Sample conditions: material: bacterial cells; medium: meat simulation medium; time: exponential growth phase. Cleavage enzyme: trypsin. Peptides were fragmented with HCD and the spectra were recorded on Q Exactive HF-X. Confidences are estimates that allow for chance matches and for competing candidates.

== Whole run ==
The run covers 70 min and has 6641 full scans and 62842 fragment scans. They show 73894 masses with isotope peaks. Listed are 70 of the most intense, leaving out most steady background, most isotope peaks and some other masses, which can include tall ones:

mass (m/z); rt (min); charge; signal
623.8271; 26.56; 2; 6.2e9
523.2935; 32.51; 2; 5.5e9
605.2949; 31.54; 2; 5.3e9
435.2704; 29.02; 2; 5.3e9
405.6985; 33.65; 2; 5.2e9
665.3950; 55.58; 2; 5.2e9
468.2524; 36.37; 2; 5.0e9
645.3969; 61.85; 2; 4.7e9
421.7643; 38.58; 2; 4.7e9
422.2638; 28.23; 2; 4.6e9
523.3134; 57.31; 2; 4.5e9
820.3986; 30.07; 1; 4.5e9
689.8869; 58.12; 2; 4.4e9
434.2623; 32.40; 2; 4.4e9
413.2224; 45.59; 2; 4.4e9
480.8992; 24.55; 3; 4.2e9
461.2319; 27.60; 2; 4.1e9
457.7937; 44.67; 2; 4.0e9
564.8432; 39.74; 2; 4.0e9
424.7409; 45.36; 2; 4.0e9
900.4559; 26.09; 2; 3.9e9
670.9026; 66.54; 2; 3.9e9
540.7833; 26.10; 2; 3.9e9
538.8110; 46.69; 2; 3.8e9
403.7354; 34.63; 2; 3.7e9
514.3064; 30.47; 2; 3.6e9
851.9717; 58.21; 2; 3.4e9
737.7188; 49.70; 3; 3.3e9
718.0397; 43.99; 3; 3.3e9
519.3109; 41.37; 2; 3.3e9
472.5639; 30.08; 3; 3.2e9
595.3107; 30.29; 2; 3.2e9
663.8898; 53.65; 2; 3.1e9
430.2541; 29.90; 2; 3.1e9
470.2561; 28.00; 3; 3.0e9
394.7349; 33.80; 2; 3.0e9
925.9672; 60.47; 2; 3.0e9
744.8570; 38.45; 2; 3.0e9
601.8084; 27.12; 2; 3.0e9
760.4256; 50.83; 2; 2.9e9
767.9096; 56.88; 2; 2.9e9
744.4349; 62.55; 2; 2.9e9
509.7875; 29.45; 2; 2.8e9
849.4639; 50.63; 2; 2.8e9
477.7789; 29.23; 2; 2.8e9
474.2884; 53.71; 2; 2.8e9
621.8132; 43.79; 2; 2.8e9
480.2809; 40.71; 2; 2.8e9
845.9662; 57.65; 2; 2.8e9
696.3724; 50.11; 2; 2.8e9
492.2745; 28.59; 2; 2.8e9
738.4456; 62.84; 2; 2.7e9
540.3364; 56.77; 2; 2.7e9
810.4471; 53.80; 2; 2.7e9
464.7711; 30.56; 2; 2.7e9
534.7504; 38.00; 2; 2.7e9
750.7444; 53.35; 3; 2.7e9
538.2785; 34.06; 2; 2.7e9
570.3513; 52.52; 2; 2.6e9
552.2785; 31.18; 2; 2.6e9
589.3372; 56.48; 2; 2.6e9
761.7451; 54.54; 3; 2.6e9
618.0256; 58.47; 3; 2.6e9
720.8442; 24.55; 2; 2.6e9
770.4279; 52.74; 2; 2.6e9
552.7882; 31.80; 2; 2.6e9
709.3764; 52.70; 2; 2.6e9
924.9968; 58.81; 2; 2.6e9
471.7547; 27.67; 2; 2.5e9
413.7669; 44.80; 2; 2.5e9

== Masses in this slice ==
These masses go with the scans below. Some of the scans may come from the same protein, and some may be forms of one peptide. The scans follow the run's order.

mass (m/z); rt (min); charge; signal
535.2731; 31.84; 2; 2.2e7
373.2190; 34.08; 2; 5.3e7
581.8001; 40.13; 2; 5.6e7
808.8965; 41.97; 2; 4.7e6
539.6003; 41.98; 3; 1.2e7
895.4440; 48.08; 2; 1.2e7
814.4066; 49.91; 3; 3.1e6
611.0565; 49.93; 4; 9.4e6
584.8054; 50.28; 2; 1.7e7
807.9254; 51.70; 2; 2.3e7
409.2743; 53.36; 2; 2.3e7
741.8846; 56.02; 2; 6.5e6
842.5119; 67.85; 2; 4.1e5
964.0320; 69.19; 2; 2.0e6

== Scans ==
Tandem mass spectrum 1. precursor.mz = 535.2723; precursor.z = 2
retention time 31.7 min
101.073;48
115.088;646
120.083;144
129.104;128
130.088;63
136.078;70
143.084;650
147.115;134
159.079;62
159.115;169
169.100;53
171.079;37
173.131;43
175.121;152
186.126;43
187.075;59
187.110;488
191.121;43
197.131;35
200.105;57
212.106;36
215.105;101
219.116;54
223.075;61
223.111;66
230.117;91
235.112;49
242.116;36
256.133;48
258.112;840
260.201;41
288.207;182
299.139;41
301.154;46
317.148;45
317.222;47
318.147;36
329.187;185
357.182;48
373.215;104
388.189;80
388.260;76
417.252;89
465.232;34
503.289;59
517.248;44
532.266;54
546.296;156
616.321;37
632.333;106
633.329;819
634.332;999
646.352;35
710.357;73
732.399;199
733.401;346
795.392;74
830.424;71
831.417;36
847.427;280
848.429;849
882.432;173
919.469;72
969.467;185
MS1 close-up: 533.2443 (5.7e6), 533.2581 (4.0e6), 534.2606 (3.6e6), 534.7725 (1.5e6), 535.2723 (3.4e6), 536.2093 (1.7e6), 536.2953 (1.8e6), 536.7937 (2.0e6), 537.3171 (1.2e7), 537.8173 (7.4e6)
Shortlist:
1) VSSYEDAGIK with an M+1 precursor - secure
Peak assignments:
129.104,y1-H2O
130.088,y1-NH3
136.078,imm Y
147.115,y1
159.115,a2
169.100,b2-H2O
187.110,b2
256.133,b3-H2O
260.201,y2
317.222,y3
388.260,y4
503.289,y5
632.333,y6
795.392,y7
882.432,y8
969.467,y9

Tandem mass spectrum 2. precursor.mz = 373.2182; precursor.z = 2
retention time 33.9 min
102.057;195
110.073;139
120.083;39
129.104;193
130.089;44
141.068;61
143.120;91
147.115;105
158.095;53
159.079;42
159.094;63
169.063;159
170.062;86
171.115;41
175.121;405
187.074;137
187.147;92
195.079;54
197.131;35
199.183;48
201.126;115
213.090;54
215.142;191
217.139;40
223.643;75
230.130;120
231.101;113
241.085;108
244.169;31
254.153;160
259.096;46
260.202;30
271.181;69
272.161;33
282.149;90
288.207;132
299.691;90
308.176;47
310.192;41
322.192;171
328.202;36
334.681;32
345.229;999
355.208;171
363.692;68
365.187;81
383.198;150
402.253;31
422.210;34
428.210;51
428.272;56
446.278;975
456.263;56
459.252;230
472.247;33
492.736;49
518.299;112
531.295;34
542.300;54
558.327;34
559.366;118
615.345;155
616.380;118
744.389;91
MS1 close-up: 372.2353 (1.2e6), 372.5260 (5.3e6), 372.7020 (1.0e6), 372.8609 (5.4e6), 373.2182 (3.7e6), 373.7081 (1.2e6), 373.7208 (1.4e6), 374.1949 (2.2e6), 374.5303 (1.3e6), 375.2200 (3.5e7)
Shortlist:
1) EGLTGIR - probable
2) EGITGIR - outside chance
Peak assignments under the best match:
102.057,a1
143.120,int GL-CO
158.095,y1-NH3
159.079,a2
169.063,b2-H2O
171.115,int GL
175.121,y1
187.074,b2
187.147,int LT-CO
197.131,int LT-H2O
215.142,int LT
223.643,y4 2+
271.181,y2-NH3
272.161,a3
282.149,b3-H2O
288.207,y2
299.691,y6-H2O 2+
328.202,y3-NH3
345.229,y3
383.198,b4-H2O
428.272,y4-H2O
446.278,y4
559.366,y5
616.380,y6

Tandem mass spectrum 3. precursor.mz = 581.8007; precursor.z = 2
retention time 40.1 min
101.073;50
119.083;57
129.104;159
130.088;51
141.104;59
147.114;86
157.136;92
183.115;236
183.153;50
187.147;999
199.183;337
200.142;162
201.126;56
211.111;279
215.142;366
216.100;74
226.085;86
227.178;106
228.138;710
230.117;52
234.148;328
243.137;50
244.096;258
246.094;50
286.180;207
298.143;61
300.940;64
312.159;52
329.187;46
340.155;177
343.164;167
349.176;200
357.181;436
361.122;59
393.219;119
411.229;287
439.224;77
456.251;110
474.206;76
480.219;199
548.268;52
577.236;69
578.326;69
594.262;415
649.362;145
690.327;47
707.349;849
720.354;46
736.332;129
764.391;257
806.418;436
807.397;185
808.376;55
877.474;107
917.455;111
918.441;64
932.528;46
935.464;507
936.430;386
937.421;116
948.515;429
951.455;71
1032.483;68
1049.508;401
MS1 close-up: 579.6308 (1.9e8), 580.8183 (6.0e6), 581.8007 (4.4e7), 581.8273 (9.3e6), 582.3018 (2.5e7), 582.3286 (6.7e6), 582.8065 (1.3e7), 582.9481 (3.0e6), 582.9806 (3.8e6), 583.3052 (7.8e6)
Shortlist:
1) INEVLNMDSK - secure
Peak assignments:
129.104,y1-H2O
130.088,y1-NH3
147.114,y1
200.142,a2
211.111,b2-NH3
216.100,int NE-CO
226.085,int NE-H2O
228.138,b2
234.148,y2
244.096,int NE
246.094,int NM
329.187,a3
340.155,b3-NH3
343.164,int NEV
349.176,y3
357.181,b3
361.122,int NMD
439.224,b4-NH3
456.251,b4
474.206,int LNMD
480.219,y4
577.236,y5-NH3
594.262,y5
690.327,y6-NH3
707.349,y6
806.418,y7
917.455,y8-H2O
918.441,y8-NH3
935.464,y8
1032.483,y9-NH3
1049.508,y9

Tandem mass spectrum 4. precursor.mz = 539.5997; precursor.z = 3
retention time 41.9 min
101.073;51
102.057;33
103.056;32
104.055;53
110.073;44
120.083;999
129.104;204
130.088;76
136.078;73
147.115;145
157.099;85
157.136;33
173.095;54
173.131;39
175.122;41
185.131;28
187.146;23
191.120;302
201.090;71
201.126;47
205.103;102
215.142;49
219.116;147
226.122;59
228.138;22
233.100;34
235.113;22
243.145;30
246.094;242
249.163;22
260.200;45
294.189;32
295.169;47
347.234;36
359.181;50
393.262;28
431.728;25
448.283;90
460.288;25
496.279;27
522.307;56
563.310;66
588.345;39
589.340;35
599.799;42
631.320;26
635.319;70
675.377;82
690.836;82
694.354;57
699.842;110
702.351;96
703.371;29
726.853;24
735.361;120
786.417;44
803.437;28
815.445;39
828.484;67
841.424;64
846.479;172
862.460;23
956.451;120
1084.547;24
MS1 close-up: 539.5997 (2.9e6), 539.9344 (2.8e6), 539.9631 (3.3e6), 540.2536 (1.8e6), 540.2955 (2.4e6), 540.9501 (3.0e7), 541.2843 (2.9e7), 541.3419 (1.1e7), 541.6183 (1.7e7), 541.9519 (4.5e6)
Shortlist:
1) FAEANKDFMDTSIK - secure
Peak assignments:
102.057,imm E
104.055,imm M
120.083,imm F
129.104,y1-H2O
130.088,y1-NH3
147.115,y1
173.095,int AE-CO
173.131,int SI-CO
191.120,a2
201.090,int AE
201.126,int SI
219.116,b2
260.200,y2
347.234,y3
448.283,y4
563.310,y5
599.799,y10 2+
635.319,y11 2+
690.836,y12-H2O 2+
694.354,y6
699.842,y12 2+
726.853,y13-NH3 2+
735.361,y13 2+
841.424,y7
956.451,y8
1084.547,y9

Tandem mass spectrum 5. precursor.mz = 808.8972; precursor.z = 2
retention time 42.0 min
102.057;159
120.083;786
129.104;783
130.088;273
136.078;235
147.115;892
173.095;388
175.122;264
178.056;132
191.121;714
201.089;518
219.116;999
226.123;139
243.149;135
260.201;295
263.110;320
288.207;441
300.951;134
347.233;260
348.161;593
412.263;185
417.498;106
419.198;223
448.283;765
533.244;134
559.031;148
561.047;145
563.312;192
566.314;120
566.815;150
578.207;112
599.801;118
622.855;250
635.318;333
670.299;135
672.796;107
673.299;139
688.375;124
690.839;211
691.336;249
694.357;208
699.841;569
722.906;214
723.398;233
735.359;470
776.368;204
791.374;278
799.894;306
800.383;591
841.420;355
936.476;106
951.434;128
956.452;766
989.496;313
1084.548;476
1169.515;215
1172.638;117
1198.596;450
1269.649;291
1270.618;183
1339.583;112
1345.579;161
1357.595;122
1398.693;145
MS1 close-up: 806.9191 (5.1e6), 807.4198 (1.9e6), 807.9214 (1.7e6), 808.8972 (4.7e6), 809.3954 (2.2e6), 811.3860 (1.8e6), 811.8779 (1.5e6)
Same neutral mass as scan 4, in a different charge state and at about the same time. Recurring here: that scan's y6, y7, y8, y9, y10 2+, y11 2+, y12 2+ and y13 2+.
Shortlist:
1) FAEANKDFMDTSIK - secure
Peak assignments:
102.057,imm E
120.083,imm F
129.104,y1-H2O
130.088,y1-NH3
147.115,y1
173.095,int AE-CO
191.121,a2
201.089,int AE
219.116,b2
243.149,int NK
260.201,y2
347.233,y3
348.161,b3
419.198,b4
448.283,y4
533.244,b5
563.312,y5
599.801,y10 2+
635.318,y11 2+
670.299,b12-H2O 2+
690.839,y12-H2O 2+
691.336,y12-H2O 2+ isotope
694.357,y6
699.841,y12 2+
735.359,y13 2+
776.368,b7
799.894,precursor-H2O 2+
800.383,precursor-NH3 2+
841.420,y7
956.452,y8
1084.548,y9
1169.515,b10
1198.596,y10
1339.583,b12-H2O
1357.595,b12

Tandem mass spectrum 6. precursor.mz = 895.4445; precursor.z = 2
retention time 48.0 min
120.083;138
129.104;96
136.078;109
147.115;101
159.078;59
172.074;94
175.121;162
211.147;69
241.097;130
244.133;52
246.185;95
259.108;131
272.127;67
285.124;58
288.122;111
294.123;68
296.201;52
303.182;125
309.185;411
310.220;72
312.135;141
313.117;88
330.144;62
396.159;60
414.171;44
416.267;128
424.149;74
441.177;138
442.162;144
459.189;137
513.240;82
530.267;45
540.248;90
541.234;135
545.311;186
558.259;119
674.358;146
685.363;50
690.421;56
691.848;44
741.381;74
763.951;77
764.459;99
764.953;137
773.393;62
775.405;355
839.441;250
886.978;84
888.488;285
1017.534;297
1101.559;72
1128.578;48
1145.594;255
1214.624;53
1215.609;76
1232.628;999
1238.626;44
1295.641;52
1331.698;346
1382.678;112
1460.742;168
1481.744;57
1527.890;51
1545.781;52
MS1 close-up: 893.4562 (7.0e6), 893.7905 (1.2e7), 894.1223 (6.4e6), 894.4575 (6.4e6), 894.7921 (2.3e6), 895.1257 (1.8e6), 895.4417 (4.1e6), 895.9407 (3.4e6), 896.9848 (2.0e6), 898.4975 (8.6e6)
Shortlist:
1) GNSAEVSQELTEELQR - secure
Peak assignments:
159.078,int SA
172.074,b2
175.121,y1
241.097,b3-H2O
259.108,b3
288.122,int SAE
303.182,y2
312.135,b4-H2O
313.117,b4-NH3
330.144,b4
416.267,y3
441.177,b5-H2O
442.162,b5-NH3
459.189,b5
530.267,a6
540.248,b6-H2O
541.234,b6-NH3
545.311,y4
558.259,b6
674.358,y5
775.405,y6
888.488,y7
1017.534,y8
1145.594,y9
1214.624,y10-H2O
1215.609,y10-NH3
1232.628,y10
1331.698,y11
1460.742,y12

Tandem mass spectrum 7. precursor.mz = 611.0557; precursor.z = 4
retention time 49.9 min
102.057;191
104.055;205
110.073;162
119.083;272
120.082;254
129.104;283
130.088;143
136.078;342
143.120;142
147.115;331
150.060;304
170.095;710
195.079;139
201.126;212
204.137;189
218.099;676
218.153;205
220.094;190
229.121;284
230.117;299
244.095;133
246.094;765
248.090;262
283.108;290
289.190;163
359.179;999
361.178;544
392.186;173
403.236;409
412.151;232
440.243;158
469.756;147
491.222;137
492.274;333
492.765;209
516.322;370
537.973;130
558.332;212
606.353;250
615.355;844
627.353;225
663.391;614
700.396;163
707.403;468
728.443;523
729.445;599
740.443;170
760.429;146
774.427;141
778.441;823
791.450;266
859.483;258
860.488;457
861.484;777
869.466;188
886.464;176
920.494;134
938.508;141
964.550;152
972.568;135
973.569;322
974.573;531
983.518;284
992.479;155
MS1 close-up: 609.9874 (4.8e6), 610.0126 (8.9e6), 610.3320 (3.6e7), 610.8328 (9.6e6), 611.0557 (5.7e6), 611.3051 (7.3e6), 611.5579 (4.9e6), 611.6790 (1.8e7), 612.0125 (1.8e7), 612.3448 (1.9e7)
Shortlist:
1) TQAVQFHADMIDTPGEFIQHR - probable
Peak assignments:
102.057,imm E
104.055,imm M
110.073,imm H
120.082,imm F
230.117,b2
440.243,y3
700.396,y5
886.464,y7
983.518,y8
992.479,b18-H2O 2+
Likely also present: ANKAELIESVATSTGLTK, 3+, precursor 611.68. Ions: y1 147.115, y6 606.353, b6 627.353, y7 707.403, b7 740.443, y8 778.441

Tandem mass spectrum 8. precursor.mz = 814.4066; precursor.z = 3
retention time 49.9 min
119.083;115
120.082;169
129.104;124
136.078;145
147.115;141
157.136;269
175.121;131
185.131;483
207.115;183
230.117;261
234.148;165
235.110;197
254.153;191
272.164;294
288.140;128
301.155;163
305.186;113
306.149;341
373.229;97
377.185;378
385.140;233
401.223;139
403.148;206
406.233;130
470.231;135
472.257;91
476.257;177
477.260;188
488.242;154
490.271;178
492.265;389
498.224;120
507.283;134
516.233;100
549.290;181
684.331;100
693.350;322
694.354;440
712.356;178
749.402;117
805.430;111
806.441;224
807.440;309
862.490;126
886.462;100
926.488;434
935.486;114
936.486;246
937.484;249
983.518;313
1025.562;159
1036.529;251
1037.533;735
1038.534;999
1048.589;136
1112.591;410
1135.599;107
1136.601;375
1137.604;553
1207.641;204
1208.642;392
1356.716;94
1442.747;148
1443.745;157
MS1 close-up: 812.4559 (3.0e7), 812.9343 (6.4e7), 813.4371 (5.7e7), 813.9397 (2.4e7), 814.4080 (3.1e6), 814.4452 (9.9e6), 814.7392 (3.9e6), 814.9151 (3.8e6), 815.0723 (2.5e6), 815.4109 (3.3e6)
The same neutral mass as scan 7, at another charge and at about the same time. The peaks in common include scan 7's b2, y7 and y8.
Shortlist:
1) TQAVQFHADMIDTPGEFIQHR - probable
Peak assignments:
120.082,imm F
175.121,y1
230.117,b2
301.155,b3
492.265,y8 2+
886.462,y7
983.518,y8
Likely also present: IASFAVTELGETTASK, 2+, precursor 812.94. Ions: y1 147.115, b2 185.131, y2 234.148, b3 272.164, y3 305.186, y4 406.233, b5 490.271, y5 507.283, y7 693.350, y8 806.441, y9 935.486, y10 1036.529, y11 1135.599

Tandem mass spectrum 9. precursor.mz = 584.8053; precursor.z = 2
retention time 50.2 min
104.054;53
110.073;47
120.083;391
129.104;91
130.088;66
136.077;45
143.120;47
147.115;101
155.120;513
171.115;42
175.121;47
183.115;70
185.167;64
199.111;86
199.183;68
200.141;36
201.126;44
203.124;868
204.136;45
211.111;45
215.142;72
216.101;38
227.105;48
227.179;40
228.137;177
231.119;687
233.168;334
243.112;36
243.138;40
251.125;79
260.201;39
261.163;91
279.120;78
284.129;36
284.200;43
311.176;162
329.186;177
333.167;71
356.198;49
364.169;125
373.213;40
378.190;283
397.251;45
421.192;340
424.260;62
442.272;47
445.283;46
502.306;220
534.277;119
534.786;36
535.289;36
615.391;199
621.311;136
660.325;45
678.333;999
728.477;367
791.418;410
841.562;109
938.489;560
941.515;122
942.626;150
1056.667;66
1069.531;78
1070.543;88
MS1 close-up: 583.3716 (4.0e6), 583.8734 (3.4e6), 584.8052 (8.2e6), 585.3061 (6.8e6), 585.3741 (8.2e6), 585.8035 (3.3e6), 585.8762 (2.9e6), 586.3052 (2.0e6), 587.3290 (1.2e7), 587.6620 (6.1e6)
Shortlist:
1) VMFIGSIGC(cam)GK - secure
Peak assignments:
104.054,imm M
120.083,imm F
129.104,y1-H2O
130.088,y1-NH3
143.120,int IG-CO
147.115,y1
171.115,int IG
183.115,int SI-H2O
201.126,int SI
203.124,a2
204.136,y2
231.119,b2
233.168,int FI-CO
251.125,int MF-CO
261.163,int FI
279.120,int MF
364.169,y3
378.190,b3
421.192,y4
534.277,y5
621.311,y6
660.325,y7-H2O
678.333,y7
791.418,y8
938.489,y9
1069.531,y10
1070.543,y10 isotope
Likely also present: INTILIGGQLK, 2+, precursor 585.37. Ions: b2 228.137, y2 260.201, b3 329.186, b4 442.272, y4 445.283, y5 502.306, y6 615.391, y7 728.477, y8 841.562

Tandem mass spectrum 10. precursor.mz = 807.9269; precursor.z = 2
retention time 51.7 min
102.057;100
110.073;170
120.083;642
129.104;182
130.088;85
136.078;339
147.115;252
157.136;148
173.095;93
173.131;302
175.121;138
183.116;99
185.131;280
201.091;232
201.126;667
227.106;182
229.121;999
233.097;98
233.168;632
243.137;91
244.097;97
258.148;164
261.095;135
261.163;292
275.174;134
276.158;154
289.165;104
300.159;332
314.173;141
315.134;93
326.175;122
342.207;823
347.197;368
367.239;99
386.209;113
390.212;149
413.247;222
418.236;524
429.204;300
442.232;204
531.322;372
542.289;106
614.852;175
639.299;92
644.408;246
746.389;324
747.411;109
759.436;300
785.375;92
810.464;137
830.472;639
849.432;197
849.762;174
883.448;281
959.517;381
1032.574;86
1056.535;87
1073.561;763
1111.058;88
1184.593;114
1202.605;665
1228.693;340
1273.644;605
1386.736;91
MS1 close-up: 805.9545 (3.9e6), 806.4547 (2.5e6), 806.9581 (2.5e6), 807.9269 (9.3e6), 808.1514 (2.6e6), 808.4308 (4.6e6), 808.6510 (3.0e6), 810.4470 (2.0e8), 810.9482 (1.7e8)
Shortlist:
1) IDLAENEADILAAEK - secure
Peak assignments:
102.057,imm E
129.104,y1-H2O
130.088,y1-NH3
147.115,y1
157.136,int LA-CO
173.095,int AE-CO
185.131,int LA
201.091,int AE
201.126,a2
229.121,b2
244.097,int EN
258.148,y2-H2O
276.158,y2
300.159,int DLA
314.173,int LAE
315.134,int AEN
342.207,b3
347.197,y3
413.247,b4
418.236,y4
429.204,int DLAE
531.322,y5
542.289,b5
644.408,y6
759.436,y7
785.375,b7
830.472,y8
959.517,y9
1056.535,y10-NH3
1073.561,y10
1184.593,y11-H2O
1202.605,y11
1273.644,y12
1386.736,y13

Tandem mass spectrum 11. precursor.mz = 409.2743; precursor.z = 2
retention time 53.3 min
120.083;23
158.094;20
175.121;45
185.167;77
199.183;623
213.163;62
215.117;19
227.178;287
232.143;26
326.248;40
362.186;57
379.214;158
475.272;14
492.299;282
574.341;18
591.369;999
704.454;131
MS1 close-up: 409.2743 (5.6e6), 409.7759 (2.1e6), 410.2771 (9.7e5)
Shortlist:
1) IIVLFGR - secure
Peak assignments:
120.083,imm F
158.094,y1-NH3
175.121,y1
185.167,int IV-CO
199.183,a2
213.163,int IV
215.117,y2-NH3
227.178,b2
232.143,y2
326.248,b3
362.186,y3-NH3
379.214,y3
475.272,y4-NH3
492.299,y4
574.341,y5-NH3
591.369,y5
704.454,y6

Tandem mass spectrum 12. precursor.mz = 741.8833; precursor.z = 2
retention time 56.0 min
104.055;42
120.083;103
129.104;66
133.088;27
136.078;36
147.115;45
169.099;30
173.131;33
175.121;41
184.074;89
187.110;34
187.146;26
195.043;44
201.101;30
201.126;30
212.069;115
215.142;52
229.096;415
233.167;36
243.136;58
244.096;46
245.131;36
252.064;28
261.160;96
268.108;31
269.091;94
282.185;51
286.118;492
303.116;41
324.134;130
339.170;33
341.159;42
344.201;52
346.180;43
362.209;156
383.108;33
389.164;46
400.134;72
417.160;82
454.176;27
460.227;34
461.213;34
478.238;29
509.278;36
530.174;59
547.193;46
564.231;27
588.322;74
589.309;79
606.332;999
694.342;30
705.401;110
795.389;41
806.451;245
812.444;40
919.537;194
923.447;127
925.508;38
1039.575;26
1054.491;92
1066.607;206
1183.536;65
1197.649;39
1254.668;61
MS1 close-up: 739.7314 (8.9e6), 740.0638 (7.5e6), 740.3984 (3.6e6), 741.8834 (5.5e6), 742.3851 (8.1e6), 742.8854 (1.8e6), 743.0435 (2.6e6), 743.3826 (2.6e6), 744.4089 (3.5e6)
Shortlist:
1) NNGMFITVPFTNK - secure
Peak assignments:
104.055,imm M
120.083,imm F
129.104,y1-H2O
147.115,y1
173.131,int TV-CO
187.146,int IT-CO
201.101,a2
201.126,int TV
212.069,b2-NH3
215.142,int IT
229.096,b2
245.131,int PF
261.160,y2
268.108,b3-H2O
269.091,b3-NH3
286.118,b3
303.116,int NGM
344.201,y6-H2O 2+
346.180,int PFT
362.209,y3
389.164,a4
400.134,b4-NH3
417.160,b4
460.227,int PFTN
509.278,y4
564.231,b5
588.322,y5-H2O
589.309,y5-NH3
606.332,y5
705.401,y6
806.451,y7
919.537,y8
1066.607,y9
1197.649,y10
1254.668,y11
Likely also present: VSIEMGATFGWER, 2+, precursor 741.87. Ions: y1 175.121, b2 187.110, y5 694.342, y6 795.389, y8 923.447, y9 1054.491, y10 1183.536

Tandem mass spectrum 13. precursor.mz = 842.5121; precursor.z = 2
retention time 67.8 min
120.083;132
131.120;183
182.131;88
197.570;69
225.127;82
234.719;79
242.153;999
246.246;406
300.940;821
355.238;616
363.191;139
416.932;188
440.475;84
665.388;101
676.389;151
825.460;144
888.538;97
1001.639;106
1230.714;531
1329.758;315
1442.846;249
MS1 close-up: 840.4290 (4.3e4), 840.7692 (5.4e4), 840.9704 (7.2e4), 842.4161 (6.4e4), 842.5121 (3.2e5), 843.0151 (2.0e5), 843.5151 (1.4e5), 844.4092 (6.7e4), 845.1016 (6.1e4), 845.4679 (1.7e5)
Shortlist:
1) LQLVNN(deam)LLVSIITDK - uncertain
2) LQLVN(deam)NLLVSIITDK - uncertain
Peak assignments under the best match:
225.127,b2-NH3
242.153,b2
355.238,b3
363.191,y3
665.388,y12 2+
676.389,y6
888.538,y8
1001.639,y9
1230.714,y11
1329.758,y12
1442.846,y13

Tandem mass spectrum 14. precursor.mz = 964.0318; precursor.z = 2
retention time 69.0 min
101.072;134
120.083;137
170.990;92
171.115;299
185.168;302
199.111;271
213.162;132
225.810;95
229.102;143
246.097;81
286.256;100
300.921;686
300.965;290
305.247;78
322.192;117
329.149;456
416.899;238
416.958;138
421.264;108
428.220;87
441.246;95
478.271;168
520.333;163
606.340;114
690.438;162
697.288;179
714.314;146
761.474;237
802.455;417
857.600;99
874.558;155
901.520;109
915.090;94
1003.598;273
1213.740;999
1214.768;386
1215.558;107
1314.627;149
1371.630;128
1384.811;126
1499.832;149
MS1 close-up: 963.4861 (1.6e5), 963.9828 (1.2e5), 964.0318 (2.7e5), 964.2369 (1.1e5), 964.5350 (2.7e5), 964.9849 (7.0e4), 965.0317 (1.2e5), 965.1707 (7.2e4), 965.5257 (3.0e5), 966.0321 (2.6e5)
Shortlist:
1) VNDVDGNPIEIAAVVVFR - secure
Peak assignments:
120.083,imm F
171.115,int AV
322.192,y2
329.149,b3
421.264,y3
428.220,b4
520.333,y4
690.438,y6
697.288,b7-NH3
714.314,b7
761.474,y7
874.558,y8
1003.598,y9
1213.740,y11
1384.811,y13
1499.832,y14

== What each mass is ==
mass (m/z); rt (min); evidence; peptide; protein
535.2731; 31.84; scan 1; VSSYEDAGIK with an M+1 precursor; EutP/PduV family microcompartment system protein (A0AAW9K303)
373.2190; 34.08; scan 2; EGLTGIR; ABC transporter ATP-binding protein (A0AAW9JX76)
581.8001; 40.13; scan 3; INEVLNMDSK; ABC transporter ATP-binding protein (A0AAW9JX76)
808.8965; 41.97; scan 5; FAEANKDFMDTSIK; ABC transporter ATP-binding protein (A0AAW9JX76)
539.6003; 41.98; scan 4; FAEANKDFMDTSIK; ABC transporter ATP-binding protein (A0AAW9JX76)
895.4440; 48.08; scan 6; GNSAEVSQELTEELQR; SPFH domain-containing protein (A0AAW9K509)
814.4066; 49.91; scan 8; TQAVQFHADMIDTPGEFIQHR; EutP/PduV family microcompartment system protein (A0AAW9K303)
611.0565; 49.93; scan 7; TQAVQFHADMIDTPGEFIQHR; EutP/PduV family microcompartment system protein (A0AAW9K303)
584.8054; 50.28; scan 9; VMFIGSIGC(cam)GK; EutP/PduV family microcompartment system protein (A0AAW9K303)
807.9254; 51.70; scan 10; IDLAENEADILAAEK; EutP/PduV family microcompartment system protein (A0AAW9K303)
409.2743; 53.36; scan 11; IIVLFGR; SPFH domain-containing protein (A0AAW9K509)
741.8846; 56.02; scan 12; NNGMFITVPFTNK; SPFH domain-containing protein (A0AAW9K509)
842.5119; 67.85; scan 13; LQLVNN(deam)LLVSIITDK (site uncertain); SPFH domain-containing protein (A0AAW9K509)
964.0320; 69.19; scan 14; VNDVDGNPIEIAAVVVFR; SPFH domain-containing protein (A0AAW9K509)

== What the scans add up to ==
- Scans 1, 7, 8, 9 and 10: 4 peptides of EutP/PduV family microcompartment system protein (RAK27_04020, A0AAW9K303). These scans cover residues 4-14, 31-51, 99-113 and 126-135 of its 142 residues.
- Scans 2, 3, 4 and 5: 3 peptides of ABC transporter ATP-binding protein (RAK27_01385, A0AAW9JX76). These scans cover residues 195-201, 216-229 and 304-313 of its 573 residues.
- Scans 6, 11, 12, 13 and 14: 5 peptides of SPFH domain-containing protein (RAK27_01820, A0AAW9K509). These scans cover residues 72-78, 85-97, 114-131, 178-193 and 265-279 of its 291 residues.